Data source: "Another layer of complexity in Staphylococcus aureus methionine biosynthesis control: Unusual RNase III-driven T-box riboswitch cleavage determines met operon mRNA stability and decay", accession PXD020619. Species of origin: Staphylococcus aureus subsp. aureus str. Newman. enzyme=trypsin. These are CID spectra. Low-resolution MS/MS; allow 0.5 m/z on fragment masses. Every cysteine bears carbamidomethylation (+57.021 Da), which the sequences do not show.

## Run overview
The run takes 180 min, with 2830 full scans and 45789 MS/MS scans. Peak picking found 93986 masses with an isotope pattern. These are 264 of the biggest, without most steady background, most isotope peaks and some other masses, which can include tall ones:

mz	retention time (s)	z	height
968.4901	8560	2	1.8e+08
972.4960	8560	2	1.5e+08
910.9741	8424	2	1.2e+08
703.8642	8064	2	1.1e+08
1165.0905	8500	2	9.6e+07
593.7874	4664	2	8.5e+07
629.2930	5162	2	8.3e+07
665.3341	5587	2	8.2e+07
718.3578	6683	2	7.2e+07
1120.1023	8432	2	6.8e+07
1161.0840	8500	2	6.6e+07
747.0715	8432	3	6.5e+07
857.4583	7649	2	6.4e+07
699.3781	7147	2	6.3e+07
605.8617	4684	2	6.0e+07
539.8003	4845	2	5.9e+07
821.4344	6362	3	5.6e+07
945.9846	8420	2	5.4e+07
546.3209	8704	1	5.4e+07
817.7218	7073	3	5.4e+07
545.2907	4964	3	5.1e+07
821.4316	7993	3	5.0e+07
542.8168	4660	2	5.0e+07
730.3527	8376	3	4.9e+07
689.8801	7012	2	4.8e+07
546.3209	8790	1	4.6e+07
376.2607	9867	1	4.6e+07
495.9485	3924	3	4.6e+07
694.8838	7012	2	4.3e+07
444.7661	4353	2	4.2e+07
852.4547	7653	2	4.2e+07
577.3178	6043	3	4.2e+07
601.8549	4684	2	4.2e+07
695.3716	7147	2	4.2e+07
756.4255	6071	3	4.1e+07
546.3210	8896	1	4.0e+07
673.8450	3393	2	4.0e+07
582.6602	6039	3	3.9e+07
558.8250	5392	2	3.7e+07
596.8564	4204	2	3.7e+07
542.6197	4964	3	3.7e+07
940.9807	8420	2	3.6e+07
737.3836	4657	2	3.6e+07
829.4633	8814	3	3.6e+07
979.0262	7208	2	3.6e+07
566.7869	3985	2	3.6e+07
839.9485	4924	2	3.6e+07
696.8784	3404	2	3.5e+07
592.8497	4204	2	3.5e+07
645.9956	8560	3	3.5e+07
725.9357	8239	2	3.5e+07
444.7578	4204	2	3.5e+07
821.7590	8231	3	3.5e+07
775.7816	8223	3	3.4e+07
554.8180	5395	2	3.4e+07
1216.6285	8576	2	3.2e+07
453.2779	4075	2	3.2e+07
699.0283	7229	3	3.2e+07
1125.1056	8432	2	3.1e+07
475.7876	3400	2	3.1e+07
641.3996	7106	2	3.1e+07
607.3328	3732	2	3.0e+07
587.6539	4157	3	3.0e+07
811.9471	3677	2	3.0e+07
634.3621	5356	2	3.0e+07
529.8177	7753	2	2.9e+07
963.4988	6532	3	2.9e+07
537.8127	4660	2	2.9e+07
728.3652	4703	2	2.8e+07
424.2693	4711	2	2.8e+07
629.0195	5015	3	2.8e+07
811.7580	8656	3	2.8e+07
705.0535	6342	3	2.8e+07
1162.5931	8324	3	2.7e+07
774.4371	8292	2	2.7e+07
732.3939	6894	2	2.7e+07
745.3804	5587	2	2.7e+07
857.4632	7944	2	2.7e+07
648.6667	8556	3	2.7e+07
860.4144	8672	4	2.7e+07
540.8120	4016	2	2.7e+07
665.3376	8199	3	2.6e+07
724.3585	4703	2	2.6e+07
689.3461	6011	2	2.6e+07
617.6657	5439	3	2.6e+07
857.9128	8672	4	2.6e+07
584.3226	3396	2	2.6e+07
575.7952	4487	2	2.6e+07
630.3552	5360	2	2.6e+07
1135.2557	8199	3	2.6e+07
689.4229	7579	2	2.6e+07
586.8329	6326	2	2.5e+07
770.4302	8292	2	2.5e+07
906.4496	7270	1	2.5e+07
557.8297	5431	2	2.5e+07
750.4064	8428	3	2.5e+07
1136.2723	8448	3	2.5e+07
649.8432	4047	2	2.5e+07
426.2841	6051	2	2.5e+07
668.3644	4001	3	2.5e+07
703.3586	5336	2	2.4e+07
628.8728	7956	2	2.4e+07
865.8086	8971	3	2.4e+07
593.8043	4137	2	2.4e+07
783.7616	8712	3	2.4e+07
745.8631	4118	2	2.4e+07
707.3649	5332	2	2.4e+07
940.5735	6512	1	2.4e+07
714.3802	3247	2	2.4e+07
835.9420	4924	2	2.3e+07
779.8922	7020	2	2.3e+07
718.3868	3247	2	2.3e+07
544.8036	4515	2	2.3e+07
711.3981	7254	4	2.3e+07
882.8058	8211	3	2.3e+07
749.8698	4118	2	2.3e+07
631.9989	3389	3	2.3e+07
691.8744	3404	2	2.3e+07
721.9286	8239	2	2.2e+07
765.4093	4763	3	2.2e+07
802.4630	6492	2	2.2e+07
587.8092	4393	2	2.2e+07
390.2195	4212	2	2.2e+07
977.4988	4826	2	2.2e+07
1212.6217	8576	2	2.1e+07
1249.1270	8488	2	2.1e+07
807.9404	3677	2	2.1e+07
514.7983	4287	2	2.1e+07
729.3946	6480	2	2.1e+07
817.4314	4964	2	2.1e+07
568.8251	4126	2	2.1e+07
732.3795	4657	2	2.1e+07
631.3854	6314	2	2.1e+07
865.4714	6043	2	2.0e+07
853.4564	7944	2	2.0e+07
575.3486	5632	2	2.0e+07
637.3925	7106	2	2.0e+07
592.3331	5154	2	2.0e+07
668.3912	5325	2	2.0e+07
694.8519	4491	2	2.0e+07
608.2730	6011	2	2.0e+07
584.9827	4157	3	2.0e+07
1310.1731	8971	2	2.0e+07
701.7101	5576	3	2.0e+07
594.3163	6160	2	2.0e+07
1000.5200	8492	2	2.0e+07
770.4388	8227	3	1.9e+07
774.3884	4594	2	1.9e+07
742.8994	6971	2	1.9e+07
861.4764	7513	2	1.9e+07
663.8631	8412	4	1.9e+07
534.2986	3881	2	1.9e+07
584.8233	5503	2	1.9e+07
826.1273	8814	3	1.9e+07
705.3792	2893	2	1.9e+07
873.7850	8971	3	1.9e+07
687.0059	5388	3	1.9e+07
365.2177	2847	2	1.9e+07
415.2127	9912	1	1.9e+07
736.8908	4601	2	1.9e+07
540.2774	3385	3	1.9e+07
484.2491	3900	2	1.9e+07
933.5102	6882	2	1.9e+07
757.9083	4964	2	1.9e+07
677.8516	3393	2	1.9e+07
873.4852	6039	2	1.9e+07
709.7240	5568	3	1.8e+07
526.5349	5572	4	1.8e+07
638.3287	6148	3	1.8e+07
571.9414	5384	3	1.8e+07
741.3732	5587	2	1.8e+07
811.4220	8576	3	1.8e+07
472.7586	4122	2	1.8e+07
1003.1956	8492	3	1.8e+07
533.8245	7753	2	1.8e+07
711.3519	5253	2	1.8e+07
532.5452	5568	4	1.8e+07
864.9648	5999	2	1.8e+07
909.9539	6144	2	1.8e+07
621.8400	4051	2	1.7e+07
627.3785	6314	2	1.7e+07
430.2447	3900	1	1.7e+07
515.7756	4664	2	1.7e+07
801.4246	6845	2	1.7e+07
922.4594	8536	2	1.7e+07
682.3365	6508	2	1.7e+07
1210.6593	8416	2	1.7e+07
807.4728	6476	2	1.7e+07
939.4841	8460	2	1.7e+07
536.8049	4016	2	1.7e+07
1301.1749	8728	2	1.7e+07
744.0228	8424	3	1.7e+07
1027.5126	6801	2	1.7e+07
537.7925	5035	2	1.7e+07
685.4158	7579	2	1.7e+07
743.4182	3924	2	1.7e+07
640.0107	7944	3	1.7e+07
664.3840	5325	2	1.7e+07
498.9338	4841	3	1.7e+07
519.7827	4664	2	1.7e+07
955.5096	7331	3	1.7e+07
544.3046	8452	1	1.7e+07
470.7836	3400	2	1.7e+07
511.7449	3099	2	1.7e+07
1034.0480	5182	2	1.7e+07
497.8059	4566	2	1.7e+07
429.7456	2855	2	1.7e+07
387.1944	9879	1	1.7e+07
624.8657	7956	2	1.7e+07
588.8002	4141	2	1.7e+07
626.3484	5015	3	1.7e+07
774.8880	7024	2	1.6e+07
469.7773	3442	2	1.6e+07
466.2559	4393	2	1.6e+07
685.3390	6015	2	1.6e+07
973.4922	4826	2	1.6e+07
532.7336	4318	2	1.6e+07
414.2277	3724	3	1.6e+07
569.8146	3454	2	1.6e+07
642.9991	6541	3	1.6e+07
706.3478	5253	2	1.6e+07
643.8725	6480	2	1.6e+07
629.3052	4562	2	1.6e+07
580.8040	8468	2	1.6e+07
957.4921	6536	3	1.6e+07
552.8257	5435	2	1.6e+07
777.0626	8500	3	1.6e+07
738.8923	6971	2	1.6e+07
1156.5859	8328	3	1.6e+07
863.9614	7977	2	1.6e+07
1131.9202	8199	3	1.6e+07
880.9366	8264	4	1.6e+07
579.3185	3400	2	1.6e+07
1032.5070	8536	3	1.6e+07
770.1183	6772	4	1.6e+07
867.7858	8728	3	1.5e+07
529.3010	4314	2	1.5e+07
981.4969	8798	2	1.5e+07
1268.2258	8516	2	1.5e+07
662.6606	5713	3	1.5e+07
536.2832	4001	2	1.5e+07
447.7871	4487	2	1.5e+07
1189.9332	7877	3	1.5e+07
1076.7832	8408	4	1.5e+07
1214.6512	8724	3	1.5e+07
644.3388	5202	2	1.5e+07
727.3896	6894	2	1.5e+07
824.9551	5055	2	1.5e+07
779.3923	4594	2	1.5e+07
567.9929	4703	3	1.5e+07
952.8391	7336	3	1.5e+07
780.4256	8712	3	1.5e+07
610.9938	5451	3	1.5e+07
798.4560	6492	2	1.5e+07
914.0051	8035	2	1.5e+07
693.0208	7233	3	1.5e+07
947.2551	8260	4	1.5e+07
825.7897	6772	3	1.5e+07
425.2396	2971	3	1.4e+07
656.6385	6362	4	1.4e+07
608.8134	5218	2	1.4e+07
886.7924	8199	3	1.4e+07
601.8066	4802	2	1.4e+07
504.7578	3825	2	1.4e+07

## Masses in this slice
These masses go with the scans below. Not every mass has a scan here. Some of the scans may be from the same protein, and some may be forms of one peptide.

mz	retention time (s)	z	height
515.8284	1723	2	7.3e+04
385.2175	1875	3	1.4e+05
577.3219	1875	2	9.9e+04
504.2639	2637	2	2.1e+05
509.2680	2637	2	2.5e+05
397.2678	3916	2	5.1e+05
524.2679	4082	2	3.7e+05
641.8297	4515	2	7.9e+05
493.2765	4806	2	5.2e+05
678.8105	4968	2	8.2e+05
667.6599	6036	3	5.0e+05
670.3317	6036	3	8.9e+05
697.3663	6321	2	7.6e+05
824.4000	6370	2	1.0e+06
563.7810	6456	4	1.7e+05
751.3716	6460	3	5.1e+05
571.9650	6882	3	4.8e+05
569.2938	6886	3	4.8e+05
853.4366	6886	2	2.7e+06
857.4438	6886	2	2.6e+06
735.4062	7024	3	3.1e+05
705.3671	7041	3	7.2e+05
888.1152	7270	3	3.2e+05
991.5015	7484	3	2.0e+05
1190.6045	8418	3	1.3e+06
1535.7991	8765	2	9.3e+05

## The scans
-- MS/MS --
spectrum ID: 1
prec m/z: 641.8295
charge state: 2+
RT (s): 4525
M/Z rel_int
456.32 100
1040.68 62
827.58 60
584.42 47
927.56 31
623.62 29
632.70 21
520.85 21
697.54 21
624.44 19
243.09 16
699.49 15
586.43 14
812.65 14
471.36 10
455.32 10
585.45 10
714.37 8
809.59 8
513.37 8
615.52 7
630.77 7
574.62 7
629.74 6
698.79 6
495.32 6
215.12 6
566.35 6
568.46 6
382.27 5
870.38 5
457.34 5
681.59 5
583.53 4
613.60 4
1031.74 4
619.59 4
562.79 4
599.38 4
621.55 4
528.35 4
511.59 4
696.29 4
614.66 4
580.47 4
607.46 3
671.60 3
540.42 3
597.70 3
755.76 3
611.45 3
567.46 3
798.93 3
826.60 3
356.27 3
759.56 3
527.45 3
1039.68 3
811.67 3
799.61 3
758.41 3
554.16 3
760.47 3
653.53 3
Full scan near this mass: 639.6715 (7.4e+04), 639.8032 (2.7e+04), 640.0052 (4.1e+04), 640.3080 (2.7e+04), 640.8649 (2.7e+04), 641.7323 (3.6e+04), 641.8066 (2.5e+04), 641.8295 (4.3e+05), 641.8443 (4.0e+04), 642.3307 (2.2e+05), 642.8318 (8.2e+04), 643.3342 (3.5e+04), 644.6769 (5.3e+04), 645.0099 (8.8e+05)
Match: IELDDIQPSSR(+10) (confident, 99%)
From: ABC transporter ATP-binding protein (NWMN_1303, A0A0H3KCP0)
Fragment ions:
  456.32 y(4)
  1040.68 y(9)
  827.58 b(7)
  584.42 y(5)
  927.56 y(8)
  632.70 parent-H2O++
  520.85 y(9)++
  697.54 y(6)
  243.09 b(2)
  699.49 b(6)
  586.43 b(5)
  812.65 y(7)
  471.36 b(4)
  455.32 y(8)-H2O++
  809.59 b(7)-H2O
  566.35 y(5)-H2O
  568.46 b(5)-H2O
  457.34 y(4) M+1
  356.27 b(3)

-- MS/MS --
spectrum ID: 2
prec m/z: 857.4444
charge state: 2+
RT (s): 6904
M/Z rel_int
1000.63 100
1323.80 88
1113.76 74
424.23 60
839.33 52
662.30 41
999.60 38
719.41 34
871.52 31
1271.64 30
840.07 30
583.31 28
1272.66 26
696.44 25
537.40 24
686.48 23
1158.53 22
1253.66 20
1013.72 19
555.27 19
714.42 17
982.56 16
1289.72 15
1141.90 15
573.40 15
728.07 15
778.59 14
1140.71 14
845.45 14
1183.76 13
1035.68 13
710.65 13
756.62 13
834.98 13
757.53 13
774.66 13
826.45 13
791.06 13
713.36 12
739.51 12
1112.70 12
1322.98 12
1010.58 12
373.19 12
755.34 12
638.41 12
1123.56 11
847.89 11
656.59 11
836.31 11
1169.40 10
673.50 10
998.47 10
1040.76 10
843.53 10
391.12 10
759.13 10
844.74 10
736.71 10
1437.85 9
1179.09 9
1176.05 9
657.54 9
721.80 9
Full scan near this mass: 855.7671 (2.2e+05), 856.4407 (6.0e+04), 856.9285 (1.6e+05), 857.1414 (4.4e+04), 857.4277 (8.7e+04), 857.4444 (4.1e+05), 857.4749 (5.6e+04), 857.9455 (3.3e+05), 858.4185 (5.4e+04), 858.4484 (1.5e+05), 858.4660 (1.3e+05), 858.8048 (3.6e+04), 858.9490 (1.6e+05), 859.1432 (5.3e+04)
Match: EFNPIIENALDTTTK(+8) (confident, 99%)
From: ribonucleoside-diphosphate reductase (nrdF, A0A0H3K6R4)
Fragment ions:
  1000.63 y(9)
  1323.80 y(12)
  1113.76 y(10)
  662.30 y(12)++
  719.41 y(13)++
  871.52 y(8)
  583.31 b(5)-H2O
  696.44 b(6)-H2O
  686.48 y(6)
  714.42 b(6)
  982.56 y(9)-H2O
  573.40 y(5)
  757.53 y(7)
  826.45 b(7)-NH3
  739.51 y(7)-H2O
  1010.58 b(9)-H2O
  373.19 b(3)-H2O
  843.53 b(7)
  391.12 b(3)
  1437.85 y(13)

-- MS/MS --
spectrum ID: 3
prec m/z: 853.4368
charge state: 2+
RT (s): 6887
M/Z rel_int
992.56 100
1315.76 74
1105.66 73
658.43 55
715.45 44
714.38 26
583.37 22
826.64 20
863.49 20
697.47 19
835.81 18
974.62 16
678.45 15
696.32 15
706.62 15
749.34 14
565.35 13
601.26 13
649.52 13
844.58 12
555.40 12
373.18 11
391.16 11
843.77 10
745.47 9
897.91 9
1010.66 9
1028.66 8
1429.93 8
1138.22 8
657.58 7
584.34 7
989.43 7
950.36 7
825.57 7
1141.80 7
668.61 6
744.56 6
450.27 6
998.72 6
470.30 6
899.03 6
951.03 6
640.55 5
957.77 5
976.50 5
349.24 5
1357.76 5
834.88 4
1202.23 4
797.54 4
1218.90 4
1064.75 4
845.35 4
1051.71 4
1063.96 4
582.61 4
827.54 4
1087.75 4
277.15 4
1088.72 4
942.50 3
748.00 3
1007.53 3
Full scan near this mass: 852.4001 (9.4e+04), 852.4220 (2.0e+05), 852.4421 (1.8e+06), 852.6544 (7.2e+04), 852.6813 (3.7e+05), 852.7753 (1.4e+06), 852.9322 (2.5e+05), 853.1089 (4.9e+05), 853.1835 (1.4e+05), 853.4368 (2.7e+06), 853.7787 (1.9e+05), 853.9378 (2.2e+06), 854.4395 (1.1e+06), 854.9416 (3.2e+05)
Against scan 2, this peptide measures about 8.02 Da lighter. Recurring here: scan 2's b(3) and b(6). Moved by the same mass: that scan's y(5) to 565.35, y(6) to 678.45, y(7) to 749.34, y(8) to 863.49, y(9) to 992.56.
Match: EFNPIIENALDTTTK (confident, 99%)
From: ribonucleoside-diphosphate reductase (nrdF, A0A0H3K6R4)
Fragment ions:
  992.56 y(9)
  1315.76 y(12)
  1105.66 y(10)
  658.43 y(12)++
  715.45 y(13)++
  714.38 b(6)
  583.37 b(5)-H2O
  863.49 y(8)
  697.47 b(6)-NH3
  678.45 y(6)
  696.32 b(6)-H2O
  706.62 y(13)-H2O++
  749.34 y(7)
  565.35 y(5)
  601.26 b(5)
  649.52 y(12)-H2O++
  844.58 parent-H2O++
  373.18 b(3)-H2O
  391.16 b(3)
  1010.66 b(9)-H2O
  1028.66 b(9)
  1429.93 y(13)
  825.57 b(7)-H2O
  450.27 y(4)
  470.30 b(4)-H2O
  349.24 y(3)
  1357.76 b(12)
  1087.75 y(10)-H2O
  277.15 b(2)

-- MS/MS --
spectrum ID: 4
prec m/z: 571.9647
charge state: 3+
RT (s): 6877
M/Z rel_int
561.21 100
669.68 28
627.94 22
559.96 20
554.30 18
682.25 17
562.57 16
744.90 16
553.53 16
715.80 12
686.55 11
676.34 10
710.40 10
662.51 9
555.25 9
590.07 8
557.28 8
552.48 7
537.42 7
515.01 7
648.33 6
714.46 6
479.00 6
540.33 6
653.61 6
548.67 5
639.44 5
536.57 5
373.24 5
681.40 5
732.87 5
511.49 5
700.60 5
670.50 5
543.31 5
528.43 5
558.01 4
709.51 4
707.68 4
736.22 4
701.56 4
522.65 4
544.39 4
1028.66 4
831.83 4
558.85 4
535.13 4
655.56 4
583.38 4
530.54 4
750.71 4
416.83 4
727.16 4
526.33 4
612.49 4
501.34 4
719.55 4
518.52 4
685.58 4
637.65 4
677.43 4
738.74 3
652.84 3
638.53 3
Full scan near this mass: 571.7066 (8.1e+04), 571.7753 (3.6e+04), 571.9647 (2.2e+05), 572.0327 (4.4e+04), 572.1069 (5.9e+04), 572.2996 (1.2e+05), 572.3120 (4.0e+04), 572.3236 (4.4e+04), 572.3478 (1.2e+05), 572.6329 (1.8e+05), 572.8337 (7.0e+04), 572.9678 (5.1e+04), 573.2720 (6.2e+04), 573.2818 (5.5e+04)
Match: EFNPIIENALDTTTK(+8) (tentative, 45%)
From: ribonucleoside-diphosphate reductase (nrdF, A0A0H3K6R4), if the peptide is right
Fragment ions:
  562.57 b(10)-H2O++
  686.55 y(6)
  710.40 y(13)-H2O++
  662.51 y(12)++
  714.46 b(6)

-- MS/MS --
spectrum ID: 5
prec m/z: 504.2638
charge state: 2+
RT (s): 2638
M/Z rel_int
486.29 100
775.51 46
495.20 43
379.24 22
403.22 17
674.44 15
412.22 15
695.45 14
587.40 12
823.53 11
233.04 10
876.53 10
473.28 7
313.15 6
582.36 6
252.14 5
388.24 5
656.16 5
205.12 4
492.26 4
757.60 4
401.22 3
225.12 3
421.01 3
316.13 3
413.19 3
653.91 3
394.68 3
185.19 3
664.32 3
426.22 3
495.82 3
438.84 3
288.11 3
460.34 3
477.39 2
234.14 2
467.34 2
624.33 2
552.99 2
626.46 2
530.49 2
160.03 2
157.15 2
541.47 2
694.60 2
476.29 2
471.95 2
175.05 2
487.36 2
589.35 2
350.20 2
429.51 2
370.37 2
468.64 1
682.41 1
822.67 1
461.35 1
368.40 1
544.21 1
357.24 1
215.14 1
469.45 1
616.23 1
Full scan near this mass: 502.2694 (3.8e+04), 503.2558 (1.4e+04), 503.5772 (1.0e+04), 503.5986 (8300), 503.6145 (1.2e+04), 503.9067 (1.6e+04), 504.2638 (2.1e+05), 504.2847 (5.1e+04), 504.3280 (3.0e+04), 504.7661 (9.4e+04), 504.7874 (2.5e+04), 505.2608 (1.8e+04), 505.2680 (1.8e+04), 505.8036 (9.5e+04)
Match: MTTSGEIIR (confident, 99%)
From: ribonucleoside-diphosphate reductase (nrdF, A0A0H3K6R4)
Fragment ions:
  775.51 y(7)
  495.20 parent-H2O++
  379.24 y(7)-H2O++
  403.22 b(4)-H2O
  674.44 y(6)
  587.40 y(5)
  233.04 b(2)
  876.53 y(8)
  388.24 y(7)++
  205.12 a(2)
  401.22 y(3)
  316.13 b(3)-H2O
  438.84 y(8)++
  288.11 y(2)
  460.34 b(5)-H2O
  530.49 y(4)

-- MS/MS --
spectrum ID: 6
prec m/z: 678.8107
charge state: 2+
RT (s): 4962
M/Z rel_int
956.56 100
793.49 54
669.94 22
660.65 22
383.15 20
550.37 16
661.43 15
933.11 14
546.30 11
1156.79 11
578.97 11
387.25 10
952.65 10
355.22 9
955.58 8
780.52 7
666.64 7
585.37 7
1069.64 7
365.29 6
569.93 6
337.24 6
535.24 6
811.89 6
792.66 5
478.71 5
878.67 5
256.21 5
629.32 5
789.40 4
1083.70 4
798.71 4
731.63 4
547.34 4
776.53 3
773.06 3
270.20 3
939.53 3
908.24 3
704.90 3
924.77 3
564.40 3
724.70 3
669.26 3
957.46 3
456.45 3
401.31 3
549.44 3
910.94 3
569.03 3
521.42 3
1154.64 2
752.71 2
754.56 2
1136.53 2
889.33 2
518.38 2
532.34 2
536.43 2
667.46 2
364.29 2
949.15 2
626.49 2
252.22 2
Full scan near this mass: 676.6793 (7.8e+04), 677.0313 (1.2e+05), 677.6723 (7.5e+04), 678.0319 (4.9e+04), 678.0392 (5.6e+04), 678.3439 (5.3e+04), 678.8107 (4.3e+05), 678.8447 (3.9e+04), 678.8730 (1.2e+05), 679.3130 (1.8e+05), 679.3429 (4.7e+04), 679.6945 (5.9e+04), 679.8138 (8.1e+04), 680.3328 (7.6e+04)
Match: EASIYDQYMAR(+10) (confident, 99%)
From: ribonucleoside-diphosphate reductase (nrdF, A0A0H3K6R4)
Fragment ions:
  956.56 y(7)
  793.49 y(6)
  669.94 parent-H2O++
  550.37 y(4)
  546.30 b(5)-H2O
  1156.79 y(9)
  578.97 y(9)++
  387.25 y(3)
  952.65 b(8)-H2O
  1069.64 y(8)
  256.21 y(2)
  789.40 b(7)-H2O
  547.34 b(5)-H2O M+1
  776.53 y(6)-NH3
  270.20 b(3)-H2O
  939.53 y(7)-NH3
  564.40 b(5)
  957.46 y(7) M+1
  401.31 b(4)
  1154.64 b(10)-H2O
  532.34 y(4)-H2O

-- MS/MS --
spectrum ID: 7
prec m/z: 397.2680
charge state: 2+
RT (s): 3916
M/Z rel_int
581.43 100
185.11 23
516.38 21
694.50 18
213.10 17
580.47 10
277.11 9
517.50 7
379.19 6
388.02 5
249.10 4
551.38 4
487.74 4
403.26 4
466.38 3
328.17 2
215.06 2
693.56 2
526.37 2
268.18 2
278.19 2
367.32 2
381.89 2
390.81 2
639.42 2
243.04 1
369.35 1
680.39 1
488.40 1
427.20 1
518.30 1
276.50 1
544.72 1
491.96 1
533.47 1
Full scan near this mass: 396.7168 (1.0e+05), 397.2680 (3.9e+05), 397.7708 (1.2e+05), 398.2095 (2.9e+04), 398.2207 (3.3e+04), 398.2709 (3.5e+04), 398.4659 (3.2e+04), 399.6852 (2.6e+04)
Match: VLDVVIK(+8) (confident, 99%)
From: ABC transporter ATP-binding protein (NWMN_1303, A0A0H3KCP0)
Fragment ions:
  581.43 y(5)
  185.11 a(2)
  694.50 y(6)
  213.10 b(2)
  466.38 y(4)
  328.17 b(3)
  526.37 b(5)
  268.18 y(2)
  367.32 y(3)
  639.42 b(6)

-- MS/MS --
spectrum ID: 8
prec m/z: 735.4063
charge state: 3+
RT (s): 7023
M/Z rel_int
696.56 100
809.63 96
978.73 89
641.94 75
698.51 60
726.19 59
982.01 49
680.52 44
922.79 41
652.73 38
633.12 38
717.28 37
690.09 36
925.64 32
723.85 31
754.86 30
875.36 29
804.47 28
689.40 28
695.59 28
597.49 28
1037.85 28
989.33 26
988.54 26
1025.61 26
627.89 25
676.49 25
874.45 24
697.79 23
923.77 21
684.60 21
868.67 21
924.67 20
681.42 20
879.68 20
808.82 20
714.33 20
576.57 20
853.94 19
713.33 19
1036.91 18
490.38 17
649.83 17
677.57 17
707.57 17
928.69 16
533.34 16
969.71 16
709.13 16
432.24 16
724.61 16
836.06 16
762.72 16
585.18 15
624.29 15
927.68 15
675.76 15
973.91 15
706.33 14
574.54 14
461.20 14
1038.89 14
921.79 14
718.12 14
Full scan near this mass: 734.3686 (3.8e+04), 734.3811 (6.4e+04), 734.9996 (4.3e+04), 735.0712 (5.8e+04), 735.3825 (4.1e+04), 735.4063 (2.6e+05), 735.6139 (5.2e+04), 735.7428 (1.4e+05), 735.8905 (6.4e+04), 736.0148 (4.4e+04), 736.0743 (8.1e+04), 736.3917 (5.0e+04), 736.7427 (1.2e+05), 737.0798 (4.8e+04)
Match: FTPER(+10)EIGNDLLIVQNLSK(+8) (confident, 99%)
From: ABC transporter ATP-binding protein (NWMN_1303, A0A0H3KCP0)
Fragment ions:
  696.56 y(6)
  809.63 y(7)
  978.73 y(17)++
  641.94 b(11)++
  698.51 b(12)++
  982.01 b(17)++
  922.79 y(8)
  633.12 y(11)++
  925.64 b(16)++
  804.47 b(14)++
  597.49 y(5)
  1025.61 b(18)++
  923.77 y(8) M+1
  868.67 b(15)++

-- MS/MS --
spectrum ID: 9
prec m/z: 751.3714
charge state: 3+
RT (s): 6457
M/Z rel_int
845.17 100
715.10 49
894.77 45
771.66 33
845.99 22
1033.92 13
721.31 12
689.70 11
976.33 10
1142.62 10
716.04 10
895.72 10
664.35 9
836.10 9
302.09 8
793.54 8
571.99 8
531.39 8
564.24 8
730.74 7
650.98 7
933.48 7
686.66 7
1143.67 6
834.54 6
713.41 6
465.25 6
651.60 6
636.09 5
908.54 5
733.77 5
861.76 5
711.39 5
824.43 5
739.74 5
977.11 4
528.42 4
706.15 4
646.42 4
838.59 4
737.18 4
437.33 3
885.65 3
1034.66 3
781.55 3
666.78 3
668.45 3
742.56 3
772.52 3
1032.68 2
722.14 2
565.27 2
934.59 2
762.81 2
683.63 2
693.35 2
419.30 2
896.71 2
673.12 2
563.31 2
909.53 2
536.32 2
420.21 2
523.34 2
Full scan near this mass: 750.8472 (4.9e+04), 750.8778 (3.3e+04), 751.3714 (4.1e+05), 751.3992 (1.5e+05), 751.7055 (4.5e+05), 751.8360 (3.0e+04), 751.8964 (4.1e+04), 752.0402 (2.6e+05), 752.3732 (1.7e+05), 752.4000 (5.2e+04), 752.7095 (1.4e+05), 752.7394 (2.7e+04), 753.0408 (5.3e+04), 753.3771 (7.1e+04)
Match: DADYVFLGTKPHDFDALATR (confident, 99%)
From: Pyrroline-5-carboxylate reductase (proC, Q99TZ0)
Fragment ions:
  845.17 y(15)++
  715.10 y(13)++
  894.77 y(16)++
  771.66 y(14)++
  1033.92 y(18)++
  721.31 b(13)-H2O++
  689.70 y(18)+++
  976.33 y(17)++
  1142.62 y(10)
  836.10 y(15)-H2O++
  302.09 b(3)
  793.54 y(7)
  571.99 y(10)++
  531.39 y(5)
  564.24 b(5)
  1143.67 y(10) M+1
  465.25 b(4)
  908.54 y(8)
  711.39 b(6)
  824.43 b(7)
  646.42 y(6)
  565.27 b(5) M+1
  909.53 y(8) M+1

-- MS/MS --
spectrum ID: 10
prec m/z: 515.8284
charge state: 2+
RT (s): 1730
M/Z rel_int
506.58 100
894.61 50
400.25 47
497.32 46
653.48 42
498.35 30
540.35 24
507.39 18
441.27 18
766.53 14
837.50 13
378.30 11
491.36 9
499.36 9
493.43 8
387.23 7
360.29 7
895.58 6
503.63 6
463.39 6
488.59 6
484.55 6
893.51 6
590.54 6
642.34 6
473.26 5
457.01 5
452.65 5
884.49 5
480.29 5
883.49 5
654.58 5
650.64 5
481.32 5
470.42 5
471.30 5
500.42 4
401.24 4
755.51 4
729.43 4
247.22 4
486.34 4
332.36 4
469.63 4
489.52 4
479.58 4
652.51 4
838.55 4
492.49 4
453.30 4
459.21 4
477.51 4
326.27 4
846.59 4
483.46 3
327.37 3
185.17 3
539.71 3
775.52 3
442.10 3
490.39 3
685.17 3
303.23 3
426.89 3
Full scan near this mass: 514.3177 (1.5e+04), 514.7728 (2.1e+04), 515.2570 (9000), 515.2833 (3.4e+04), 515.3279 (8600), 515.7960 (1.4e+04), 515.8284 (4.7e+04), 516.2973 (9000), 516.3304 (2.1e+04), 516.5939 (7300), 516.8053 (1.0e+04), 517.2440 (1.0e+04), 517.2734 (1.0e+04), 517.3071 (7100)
Match: K(+8)GAILVNAAR(+10) (confident, 99%)
From: D-lactate dehydrogenase (ldhD, P72357)
Fragment ions:
  506.58 parent-H2O++
  894.61 y(9)
  653.48 y(6)
  540.35 y(5)
  441.27 y(4)
  766.53 y(7)
  837.50 y(8)
  378.30 b(4)
  491.36 b(5)
  360.29 b(4)-H2O
  895.58 y(9) M+1
  463.39 a(5)
  590.54 b(6)
  654.58 y(6) M+1
  247.22 b(3)-H2O
  838.55 y(8) M+1
  492.49 b(5) M+1
  846.59 b(9)
  185.17 y(1)
  775.52 b(8)
  442.10 y(4) M+1

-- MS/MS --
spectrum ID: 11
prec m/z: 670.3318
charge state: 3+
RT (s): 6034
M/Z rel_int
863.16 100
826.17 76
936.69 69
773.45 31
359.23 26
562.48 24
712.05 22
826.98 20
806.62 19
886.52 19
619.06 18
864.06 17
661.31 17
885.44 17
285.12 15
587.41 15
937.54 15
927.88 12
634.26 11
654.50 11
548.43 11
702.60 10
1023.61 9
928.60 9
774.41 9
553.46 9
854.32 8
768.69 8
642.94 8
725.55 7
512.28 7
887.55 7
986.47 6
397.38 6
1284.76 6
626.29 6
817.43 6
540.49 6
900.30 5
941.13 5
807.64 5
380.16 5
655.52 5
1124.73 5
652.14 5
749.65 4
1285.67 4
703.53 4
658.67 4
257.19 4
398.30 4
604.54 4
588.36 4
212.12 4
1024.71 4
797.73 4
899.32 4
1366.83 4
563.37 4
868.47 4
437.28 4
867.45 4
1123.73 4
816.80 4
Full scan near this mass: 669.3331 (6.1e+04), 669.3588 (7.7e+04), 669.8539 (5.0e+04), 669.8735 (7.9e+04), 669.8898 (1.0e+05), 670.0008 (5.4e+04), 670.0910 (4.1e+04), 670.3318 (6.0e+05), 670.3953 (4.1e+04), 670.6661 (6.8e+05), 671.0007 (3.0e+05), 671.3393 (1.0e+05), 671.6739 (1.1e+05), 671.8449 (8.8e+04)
Match: HFLNNVCTHIADLDFGK(+8) (confident, 99%)
From: ABC transporter ATP-binding protein (NWMN_1303, A0A0H3KCP0)
Fragment ions:
  863.16 y(15)++
  826.17 b(14)++
  936.69 y(16)++
  773.45 y(7)
  359.23 y(3)
  562.48 b(9)++
  712.05 b(12)++
  806.62 y(14)++
  886.52 y(8)
  619.06 b(10)++ or b(16)+++
  885.44 b(7)
  285.12 b(2)
  587.41 y(5)
  654.50 b(11)++
  1023.61 y(9)
  774.41 y(7) M+1
  553.46 b(9)-H2O++
  642.94 y(11)++
  725.55 b(6)
  887.55 y(8) M+1
  986.47 b(8)
  1284.76 y(11)
  626.29 b(5)
  380.16 b(3)-H2O
  1124.73 y(10)
  749.65 y(13)++
  1285.67 y(11) M+1
  257.19 a(2)
  398.30 b(3)
  588.36 y(5) M+1
  212.12 y(2)
  1024.71 y(9) M+1
  867.45 b(7)-H2O

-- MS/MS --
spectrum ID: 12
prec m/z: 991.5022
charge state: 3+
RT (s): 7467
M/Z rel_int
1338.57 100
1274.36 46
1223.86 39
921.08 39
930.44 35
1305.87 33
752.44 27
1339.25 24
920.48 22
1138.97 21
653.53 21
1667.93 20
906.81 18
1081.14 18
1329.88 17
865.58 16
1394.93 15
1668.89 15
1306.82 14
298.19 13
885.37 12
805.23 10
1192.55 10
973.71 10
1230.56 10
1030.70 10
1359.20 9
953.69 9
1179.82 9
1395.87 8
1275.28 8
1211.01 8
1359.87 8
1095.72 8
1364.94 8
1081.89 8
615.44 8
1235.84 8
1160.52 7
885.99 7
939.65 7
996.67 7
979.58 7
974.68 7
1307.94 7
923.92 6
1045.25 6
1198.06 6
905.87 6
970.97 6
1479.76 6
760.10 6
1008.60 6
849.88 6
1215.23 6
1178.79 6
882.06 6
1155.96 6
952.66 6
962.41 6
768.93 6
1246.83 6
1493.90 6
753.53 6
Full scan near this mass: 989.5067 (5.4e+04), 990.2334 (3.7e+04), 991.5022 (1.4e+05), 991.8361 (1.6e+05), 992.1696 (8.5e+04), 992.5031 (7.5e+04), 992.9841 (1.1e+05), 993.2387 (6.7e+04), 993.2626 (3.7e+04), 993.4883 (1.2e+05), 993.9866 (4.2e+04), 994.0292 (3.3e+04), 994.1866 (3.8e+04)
Match: ALAGLTGLDTHQADDGMPLVMLHTTDLR(+10) (confident, 99%)
From: ribonucleoside-diphosphate reductase (nrdF, A0A0H3K6R4)
Fragment ions:
  1338.57 b(26)++
  1274.36 y(23)++
  1223.86 y(22)++
  930.44 y(26)+++ or b(27)+++
  1305.87 y(11)
  752.44 y(6)
  1138.97 y(20)++
  653.53 y(11)++
  1667.93 b(17)
  906.81 y(25)+++
  1081.14 y(19)++
  865.58 y(7)
  1394.93 y(26)++ or b(27)++
  1668.89 b(17) M+1
  1306.82 y(11) M+1
  298.19 y(2)
  805.23 y(14)++
  1230.56 b(24)++
  1030.70 y(18)++
  1359.20 y(25)++
  1179.82 b(23)++
  1095.72 y(9)
  1364.94 b(14)
  615.44 y(5)
  939.65 b(19)++
  996.67 y(8)
  979.58 y(8)-NH3
  1479.76 b(15)
  760.10 b(16)-H2O++
  1178.79 b(12)
  768.93 b(16)++
  1493.90 y(13)
  753.53 y(6) M+1

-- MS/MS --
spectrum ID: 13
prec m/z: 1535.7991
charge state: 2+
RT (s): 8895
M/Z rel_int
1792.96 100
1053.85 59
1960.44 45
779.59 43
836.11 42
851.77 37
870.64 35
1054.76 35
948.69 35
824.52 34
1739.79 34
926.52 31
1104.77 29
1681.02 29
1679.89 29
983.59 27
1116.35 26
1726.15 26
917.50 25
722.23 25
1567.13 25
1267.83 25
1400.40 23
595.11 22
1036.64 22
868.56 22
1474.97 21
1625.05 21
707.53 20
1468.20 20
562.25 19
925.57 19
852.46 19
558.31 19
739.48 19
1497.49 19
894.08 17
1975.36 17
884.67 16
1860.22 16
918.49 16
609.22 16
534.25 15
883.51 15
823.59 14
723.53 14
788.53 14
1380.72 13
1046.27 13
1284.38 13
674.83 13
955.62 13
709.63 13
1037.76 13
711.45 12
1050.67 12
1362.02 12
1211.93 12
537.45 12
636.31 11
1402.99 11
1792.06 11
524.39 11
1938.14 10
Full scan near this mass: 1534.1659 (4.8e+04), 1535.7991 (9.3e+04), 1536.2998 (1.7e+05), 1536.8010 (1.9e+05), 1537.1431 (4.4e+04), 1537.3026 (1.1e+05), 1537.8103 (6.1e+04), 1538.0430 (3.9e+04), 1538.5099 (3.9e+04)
Match: DADYVFLGTKPHDFDALATRIKPHITK via the M+1 peak (tentative, 40%)
From: Pyrroline-5-carboxylate reductase (proC, Q99TZ0), if the peptide is right
Fragment ions:
  1792.96 b(16)
  1960.44 y(17)
  824.52 b(7)
  1726.15 y(15)
  723.53 y(6)
  711.45 b(6)

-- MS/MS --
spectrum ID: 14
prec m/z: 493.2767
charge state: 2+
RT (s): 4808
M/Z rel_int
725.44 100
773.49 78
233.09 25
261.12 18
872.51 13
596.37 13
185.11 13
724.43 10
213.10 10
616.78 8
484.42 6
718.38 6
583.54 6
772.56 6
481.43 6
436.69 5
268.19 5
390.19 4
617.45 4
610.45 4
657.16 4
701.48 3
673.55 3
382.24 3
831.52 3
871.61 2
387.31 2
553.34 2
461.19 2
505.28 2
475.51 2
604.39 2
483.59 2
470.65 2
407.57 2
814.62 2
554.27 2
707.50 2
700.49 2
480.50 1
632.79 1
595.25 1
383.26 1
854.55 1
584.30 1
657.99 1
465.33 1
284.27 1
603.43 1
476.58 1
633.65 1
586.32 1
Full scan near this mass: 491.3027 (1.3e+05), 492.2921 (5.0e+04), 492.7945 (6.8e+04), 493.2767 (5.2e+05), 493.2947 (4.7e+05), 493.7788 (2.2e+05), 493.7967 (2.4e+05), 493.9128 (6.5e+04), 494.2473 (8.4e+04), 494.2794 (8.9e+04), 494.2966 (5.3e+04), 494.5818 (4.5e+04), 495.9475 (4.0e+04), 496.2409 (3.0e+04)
Match: LFEDVNIK(+8) (confident, 99%)
From: ABC transporter ATP-binding protein (NWMN_1303, A0A0H3KCP0)
Fragment ions:
  725.44 y(6)
  233.09 a(2)
  261.12 b(2)
  872.51 y(7)
  596.37 y(5)
  484.42 parent-H2O++
  718.38 b(6)
  481.43 y(4)
  436.69 y(7)++
  268.19 y(2)
  390.19 b(3)
  701.48 b(6)-NH3
  382.24 y(3)
  831.52 b(7)
  505.28 b(4)

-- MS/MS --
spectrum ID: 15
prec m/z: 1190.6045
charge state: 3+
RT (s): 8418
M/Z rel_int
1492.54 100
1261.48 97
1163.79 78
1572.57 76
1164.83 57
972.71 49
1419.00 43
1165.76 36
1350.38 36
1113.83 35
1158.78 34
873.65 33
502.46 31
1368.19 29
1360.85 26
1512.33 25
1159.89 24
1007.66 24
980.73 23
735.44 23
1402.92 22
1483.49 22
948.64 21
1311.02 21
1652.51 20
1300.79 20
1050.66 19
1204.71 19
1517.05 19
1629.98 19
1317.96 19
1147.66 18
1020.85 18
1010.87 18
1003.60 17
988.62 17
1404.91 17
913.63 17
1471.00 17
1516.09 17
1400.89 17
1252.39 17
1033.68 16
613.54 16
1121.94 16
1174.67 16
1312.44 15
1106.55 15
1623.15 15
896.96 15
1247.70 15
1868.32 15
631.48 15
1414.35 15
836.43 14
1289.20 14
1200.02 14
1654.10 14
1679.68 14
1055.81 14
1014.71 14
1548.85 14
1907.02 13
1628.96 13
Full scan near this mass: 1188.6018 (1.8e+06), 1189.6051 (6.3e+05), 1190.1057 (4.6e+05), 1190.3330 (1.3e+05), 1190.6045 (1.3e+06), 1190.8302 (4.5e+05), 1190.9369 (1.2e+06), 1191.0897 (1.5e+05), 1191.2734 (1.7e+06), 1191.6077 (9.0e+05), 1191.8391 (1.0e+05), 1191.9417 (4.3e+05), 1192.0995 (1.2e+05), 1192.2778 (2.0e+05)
Match: SYSHIFTTLLPSSETNYLLDEWVLEEPHLK(+8) (fairly confident, 90%)
From: ribonucleoside-diphosphate reductase (nrdF, A0A0H3K6R4)
Fragment ions:
  1163.79 b(10)
  1164.83 b(10) M+1
  972.71 y(8)
  1158.78 y(9)
  873.65 y(7)
  502.46 y(4)
  1368.19 y(23)++
  1159.89 y(9) M+1
  735.44 b(6)
  1402.92 y(11)
  1050.66 b(9)
  613.54 y(5)-H2O
  631.48 y(5)
  836.43 b(7)
  1628.96 y(13)

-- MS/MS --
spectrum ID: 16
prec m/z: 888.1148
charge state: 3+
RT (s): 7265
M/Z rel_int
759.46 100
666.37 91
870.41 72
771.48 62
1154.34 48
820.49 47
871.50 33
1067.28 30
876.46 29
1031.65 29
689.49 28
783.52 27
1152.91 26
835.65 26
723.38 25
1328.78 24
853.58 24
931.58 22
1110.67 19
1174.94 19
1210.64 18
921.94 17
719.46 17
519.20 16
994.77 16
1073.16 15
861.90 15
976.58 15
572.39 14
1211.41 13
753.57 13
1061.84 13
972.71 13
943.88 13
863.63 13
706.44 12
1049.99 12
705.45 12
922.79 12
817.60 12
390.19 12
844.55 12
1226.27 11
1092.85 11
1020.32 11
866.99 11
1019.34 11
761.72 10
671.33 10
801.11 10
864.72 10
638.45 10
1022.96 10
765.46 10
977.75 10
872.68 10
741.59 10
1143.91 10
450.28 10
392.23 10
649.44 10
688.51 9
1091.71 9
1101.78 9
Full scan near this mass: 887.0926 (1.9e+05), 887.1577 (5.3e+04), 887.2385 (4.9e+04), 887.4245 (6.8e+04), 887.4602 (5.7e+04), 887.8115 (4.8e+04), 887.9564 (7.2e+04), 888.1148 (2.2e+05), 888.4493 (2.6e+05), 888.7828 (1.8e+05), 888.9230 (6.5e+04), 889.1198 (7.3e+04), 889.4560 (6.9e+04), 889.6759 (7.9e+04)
Match: ELLSSATVDQLK(+8)DYDGVTTMQFGK(+8) (confident, 99%)
From: D-lactate dehydrogenase (ldhD, P72357)
Fragment ions:
  1154.34 y(21)++
  820.49 y(7)
  1067.28 y(19)++
  1031.65 y(18)++
  783.52 b(8)-H2O
  1152.91 b(21)++
  931.58 y(16)++
  1110.67 y(20)++
  1210.64 y(22)++
  921.94 b(17)++
  719.46 y(6)
  976.58 y(9)
  753.57 y(13)++
  1226.27 b(22)++
  977.75 y(9) M+1
  1091.71 y(10)

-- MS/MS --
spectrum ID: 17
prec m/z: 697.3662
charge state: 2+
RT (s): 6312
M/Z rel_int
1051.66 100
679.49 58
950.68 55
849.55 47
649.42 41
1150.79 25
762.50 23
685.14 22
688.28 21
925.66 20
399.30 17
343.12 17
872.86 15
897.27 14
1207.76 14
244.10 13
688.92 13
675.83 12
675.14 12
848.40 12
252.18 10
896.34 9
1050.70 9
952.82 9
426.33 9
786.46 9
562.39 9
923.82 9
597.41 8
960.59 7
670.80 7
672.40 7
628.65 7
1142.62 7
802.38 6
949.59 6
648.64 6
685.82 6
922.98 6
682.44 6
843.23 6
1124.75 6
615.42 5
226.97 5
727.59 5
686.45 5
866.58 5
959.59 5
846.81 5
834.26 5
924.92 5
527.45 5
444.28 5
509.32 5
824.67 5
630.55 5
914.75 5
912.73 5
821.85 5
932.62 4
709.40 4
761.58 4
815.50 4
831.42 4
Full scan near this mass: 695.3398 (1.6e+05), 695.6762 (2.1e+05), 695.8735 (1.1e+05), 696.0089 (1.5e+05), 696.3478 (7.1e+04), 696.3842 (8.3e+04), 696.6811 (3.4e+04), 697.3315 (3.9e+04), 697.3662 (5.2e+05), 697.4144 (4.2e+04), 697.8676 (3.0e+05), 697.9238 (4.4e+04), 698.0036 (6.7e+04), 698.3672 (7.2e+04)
Match: WGVTTSLSYFPK(+8) (confident, 99%)
From: ABC transporter ATP-binding protein (NWMN_1303, A0A0H3KCP0)
Fragment ions:
  1051.66 y(9)
  950.68 y(8)
  849.55 y(7)
  649.42 y(5)
  1150.79 y(10)
  762.50 y(6)
  688.28 parent-H2O++
  399.30 y(3)
  343.12 b(3)
  1207.76 y(11)
  244.10 b(2)
  252.18 y(2)
  426.33 b(4)-H2O
  562.39 y(4)
  1142.62 b(10)
  1124.75 b(10)-H2O
  727.59 b(7)-H2O
  527.45 b(5)-H2O
  444.28 b(4)
  932.62 y(8)-H2O
  815.50 b(8)-NH3

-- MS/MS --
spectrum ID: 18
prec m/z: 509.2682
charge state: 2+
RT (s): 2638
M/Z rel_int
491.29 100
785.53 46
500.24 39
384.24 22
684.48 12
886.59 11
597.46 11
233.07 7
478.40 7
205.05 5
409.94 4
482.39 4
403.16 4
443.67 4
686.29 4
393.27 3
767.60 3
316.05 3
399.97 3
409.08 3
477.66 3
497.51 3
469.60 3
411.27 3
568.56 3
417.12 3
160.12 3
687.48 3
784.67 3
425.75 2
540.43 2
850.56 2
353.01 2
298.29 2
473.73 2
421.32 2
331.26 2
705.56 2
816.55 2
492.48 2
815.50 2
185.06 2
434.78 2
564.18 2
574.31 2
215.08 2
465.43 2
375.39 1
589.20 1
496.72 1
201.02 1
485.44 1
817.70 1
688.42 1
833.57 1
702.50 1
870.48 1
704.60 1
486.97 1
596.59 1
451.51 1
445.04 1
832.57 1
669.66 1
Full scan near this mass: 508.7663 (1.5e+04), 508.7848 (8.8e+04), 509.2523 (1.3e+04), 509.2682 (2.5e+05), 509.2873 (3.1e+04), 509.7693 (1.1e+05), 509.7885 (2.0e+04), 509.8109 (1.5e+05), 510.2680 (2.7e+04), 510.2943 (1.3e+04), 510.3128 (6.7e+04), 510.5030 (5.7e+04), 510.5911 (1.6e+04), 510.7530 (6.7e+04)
Relative to scan 5, the neutral mass is about 10.01 Da heavier. The peaks in common include that scan's b(2). Moved by the same mass: that scan's y(2) to 298.29, y(3) to 411.27, y(4) to 540.43, y(5) to 597.46, y(6) to 684.48.
Match: MTTSGEIIR(+10) (confident, 99%)
From: ribonucleoside-diphosphate reductase (nrdF, A0A0H3K6R4)
Fragment ions:
  785.53 y(7)
  500.24 parent-H2O++
  384.24 y(7)-H2O++
  684.48 y(6)
  886.59 y(8)
  597.46 y(5)
  233.07 b(2)
  478.40 b(5)
  403.16 b(4)-H2O
  767.60 y(7)-H2O
  411.27 y(3)
  540.43 y(4)
  298.29 y(2)
  421.32 b(4)

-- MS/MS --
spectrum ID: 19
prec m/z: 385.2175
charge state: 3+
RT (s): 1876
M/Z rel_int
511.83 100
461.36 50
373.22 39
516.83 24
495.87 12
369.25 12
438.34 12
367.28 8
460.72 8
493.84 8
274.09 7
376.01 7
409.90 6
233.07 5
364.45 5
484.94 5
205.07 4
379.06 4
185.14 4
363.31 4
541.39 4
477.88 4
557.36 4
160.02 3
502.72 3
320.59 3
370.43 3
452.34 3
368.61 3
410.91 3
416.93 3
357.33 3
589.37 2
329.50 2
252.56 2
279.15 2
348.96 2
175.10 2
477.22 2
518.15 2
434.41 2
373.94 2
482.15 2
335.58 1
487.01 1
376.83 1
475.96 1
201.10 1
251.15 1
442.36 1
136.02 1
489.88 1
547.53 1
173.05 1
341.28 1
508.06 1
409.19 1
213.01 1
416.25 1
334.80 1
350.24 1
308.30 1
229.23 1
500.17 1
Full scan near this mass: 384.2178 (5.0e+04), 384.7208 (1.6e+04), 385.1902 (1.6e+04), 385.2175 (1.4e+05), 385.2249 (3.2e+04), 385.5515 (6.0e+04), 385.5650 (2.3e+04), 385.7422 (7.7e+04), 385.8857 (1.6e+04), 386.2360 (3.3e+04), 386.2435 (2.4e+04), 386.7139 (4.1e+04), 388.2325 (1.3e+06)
Against scan 5, this peptide measures about 146.12 Da heavier. The peaks in common include scan 5's b(2). Moved by the same mass, divided by the ion's charge: that scan's y(7)++ to 461.36 (y(8)++ here), y(8)++ to 511.83 (y(9)++ here).
Match: MTTSGEIIR(+10)K(+8) (confident, 99%)
From: ribonucleoside-diphosphate reductase (nrdF, A0A0H3K6R4)
Fragment ions:
  511.83 y(9)++
  461.36 y(8)++
  367.28 y(6)++
  233.07 b(2)
  205.07 a(2)

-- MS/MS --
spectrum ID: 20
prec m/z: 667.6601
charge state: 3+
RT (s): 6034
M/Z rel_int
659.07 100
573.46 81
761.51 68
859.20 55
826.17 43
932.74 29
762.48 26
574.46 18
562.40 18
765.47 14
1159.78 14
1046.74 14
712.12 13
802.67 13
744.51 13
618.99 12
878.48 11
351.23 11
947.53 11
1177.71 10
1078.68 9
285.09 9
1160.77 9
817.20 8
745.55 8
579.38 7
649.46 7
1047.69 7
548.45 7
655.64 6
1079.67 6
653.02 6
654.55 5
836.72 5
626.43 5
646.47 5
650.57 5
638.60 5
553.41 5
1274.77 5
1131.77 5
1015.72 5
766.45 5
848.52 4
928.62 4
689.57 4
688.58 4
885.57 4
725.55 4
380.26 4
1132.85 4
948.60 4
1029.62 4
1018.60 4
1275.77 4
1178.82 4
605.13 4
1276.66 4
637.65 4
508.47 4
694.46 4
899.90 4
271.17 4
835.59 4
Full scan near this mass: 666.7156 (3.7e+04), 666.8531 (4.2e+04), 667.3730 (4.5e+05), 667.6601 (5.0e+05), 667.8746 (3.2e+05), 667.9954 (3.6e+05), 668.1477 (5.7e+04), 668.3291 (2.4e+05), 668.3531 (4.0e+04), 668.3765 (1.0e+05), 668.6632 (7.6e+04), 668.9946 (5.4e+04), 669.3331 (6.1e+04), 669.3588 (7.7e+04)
Against scan 11, the neutral mass is about 8.02 Da lighter. Shared peaks include that scan's b(2), b(5), b(6), b(7), b(11)++, b(12)++ and b(14)++. Moved by the same mass: scan 11's y(3) to 351.23, y(5) to 579.38, y(7) to 765.47, y(8) to 878.48, y(9) to 1015.72.
Match: HFLNNVCTHIADLDFGK (confident, 99%)
From: ABC transporter ATP-binding protein (NWMN_1303, A0A0H3KCP0)
Fragment ions:
  859.20 y(15)++
  826.17 b(14)++
  932.74 y(16)++
  562.40 b(9)++ or y(5)-NH3
  765.47 y(7)
  712.12 b(12)++
  802.67 y(14)++
  618.99 b(10)++
  878.48 y(8)
  351.23 y(3)
  285.09 b(2)
  579.38 y(5)
  654.55 b(11)++
  626.43 b(5)
  1015.72 y(9)
  766.45 y(7) M+1
  688.58 y(12)++
  885.57 b(7)
  725.55 b(6)
  380.26 b(3)-H2O
  508.47 y(9)++
  694.46 y(6)

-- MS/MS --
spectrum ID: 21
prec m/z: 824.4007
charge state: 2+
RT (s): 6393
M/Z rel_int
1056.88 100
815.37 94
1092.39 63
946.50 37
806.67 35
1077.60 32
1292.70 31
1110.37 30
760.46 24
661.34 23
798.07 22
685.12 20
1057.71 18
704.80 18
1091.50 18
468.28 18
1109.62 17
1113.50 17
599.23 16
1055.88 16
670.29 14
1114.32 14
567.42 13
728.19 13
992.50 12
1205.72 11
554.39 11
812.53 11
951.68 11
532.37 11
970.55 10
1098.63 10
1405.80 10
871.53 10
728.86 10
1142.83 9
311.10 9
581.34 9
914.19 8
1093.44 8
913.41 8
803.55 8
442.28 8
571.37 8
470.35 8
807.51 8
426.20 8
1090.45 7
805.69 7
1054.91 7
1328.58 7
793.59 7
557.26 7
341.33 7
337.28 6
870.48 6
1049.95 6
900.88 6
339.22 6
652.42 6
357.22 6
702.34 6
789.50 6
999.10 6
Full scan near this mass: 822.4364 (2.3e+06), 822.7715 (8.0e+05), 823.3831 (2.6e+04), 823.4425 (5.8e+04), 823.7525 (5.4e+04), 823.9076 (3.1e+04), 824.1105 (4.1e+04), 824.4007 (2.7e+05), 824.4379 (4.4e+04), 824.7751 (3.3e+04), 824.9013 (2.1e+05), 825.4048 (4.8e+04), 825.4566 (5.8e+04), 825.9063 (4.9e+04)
Match: QNISQMWVETEFK(+8) (confident, 99%)
From: ribonucleoside-diphosphate reductase (nrdF, A0A0H3K6R4)
Fragment ions:
  815.37 parent-H2O++
  946.50 y(7)
  1077.60 y(8)
  1292.70 y(10)
  760.46 y(6)
  661.34 y(5)
  1205.72 y(9)
  554.39 b(5)-NH3
  532.37 y(4)
  970.55 b(8)-NH3
  1098.63 b(9)-H2O
  1405.80 y(11)
  571.37 b(5)
  426.20 b(4)-NH3
  1328.58 b(11)-H2O
  870.48 b(7)-H2O
  339.22 b(3)-NH3
  702.34 b(6)

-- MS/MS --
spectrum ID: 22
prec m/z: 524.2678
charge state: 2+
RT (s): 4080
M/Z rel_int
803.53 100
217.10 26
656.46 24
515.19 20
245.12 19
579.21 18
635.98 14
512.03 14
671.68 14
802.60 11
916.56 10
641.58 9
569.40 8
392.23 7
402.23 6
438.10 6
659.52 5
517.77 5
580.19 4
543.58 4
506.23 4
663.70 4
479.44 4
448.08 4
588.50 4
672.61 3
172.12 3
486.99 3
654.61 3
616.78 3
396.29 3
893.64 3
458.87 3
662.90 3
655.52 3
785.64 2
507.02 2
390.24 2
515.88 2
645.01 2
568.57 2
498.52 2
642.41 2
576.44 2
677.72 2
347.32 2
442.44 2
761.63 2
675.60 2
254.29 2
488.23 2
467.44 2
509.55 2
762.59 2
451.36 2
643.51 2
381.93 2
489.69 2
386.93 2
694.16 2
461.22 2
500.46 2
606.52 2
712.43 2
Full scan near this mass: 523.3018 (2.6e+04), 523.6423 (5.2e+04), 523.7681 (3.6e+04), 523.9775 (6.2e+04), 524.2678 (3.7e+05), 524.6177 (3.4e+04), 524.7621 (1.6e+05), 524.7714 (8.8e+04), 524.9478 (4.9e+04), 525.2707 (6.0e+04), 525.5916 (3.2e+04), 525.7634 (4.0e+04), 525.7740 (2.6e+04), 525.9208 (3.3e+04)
Match: MLFSGEEVK(+8) (confident, 99%)
From: ABC transporter ATP-binding protein (NWMN_1303, A0A0H3KCP0)
Fragment ions:
  803.53 y(7)
  217.10 a(2)
  656.46 y(6)
  515.19 parent-H2O++
  245.12 b(2)
  916.56 y(8)
  569.40 y(5)
  392.23 b(3)
  479.44 b(4)
  458.87 y(8)++
  254.29 y(2)

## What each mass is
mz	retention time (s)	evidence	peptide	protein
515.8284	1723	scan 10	K(+8)GAILVNAAR(+10)	ldhD
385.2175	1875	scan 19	MTTSGEIIR(+10)K(+8)	nrdF
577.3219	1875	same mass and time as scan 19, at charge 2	MTTSGEIIR(+10)K(+8)	nrdF
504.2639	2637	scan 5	MTTSGEIIR	nrdF
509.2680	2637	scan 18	MTTSGEIIR(+10)	nrdF
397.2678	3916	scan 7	VLDVVIK(+8)	ABC transporter ATP-binding protein (A0A0H3KCP0)
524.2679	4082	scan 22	MLFSGEEVK(+8)	ABC transporter ATP-binding protein (A0A0H3KCP0)
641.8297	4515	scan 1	IELDDIQPSSR(+10)	ABC transporter ATP-binding protein (A0A0H3KCP0)
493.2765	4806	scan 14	LFEDVNIK(+8)	ABC transporter ATP-binding protein (A0A0H3KCP0)
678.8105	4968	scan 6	EASIYDQYMAR(+10)	nrdF
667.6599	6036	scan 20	HFLNNVCTHIADLDFGK	ABC transporter ATP-binding protein (A0A0H3KCP0)
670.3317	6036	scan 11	HFLNNVCTHIADLDFGK(+8)	ABC transporter ATP-binding protein (A0A0H3KCP0)
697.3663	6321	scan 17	WGVTTSLSYFPK(+8)	ABC transporter ATP-binding protein (A0A0H3KCP0)
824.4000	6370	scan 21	QNISQMWVETEFK(+8)	nrdF
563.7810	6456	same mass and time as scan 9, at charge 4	DADYVFLGTKPHDFDALATR	proC
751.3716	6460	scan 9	DADYVFLGTKPHDFDALATR	proC
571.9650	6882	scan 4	EFNPIIENALDTTTK(+8) (only a guess)	nrdF, if the peptide is right
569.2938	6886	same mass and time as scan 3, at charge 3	EFNPIIENALDTTTK	nrdF
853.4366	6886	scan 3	EFNPIIENALDTTTK	nrdF
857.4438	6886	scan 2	EFNPIIENALDTTTK(+8)	nrdF
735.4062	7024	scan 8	FTPER(+10)EIGNDLLIVQNLSK(+8)	ABC transporter ATP-binding protein (A0A0H3KCP0)
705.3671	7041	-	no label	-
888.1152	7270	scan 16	ELLSSATVDQLK(+8)DYDGVTTMQFGK(+8)	ldhD
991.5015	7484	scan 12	ALAGLTGLDTHQADDGMPLVMLHTTDLR(+10)	nrdF
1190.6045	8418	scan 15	SYSHIFTTLLPSSETNYLLDEWVLEEPHLK(+8)	nrdF
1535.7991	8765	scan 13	DADYVFLGTKPHDFDALATRIKPHITK via the M+1 peak (only a guess)	proC, if the peptide is right

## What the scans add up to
- Scans 1, 7, 8, 11, 14, 17, 20 and 22: 7 peptides of ABC transporter ATP-binding protein (NWMN_1303, A0A0H3KCP0). These scans cover residues 16-23, 81-87, 213-229, 292-302, 309-327, 378-389 and 427-435 of its 533 residues.
- Scans 2, 3, 5, 6, 12, 15, 18, 19 and 21: 7 peptides of ribonucleoside-diphosphate reductase (nrdF, A0A0H3K6R4). These scans cover residues 19-31, 53-80, 98-127, 144-154, 181-190 and 278-292 of its 323 residues. Scan 4 may belong here too.
- Scans 10 and 16: 2 peptides of D-lactate dehydrogenase (ldhD, P72357). These scans cover residues 33-56 and 226-235 of its 330 residues.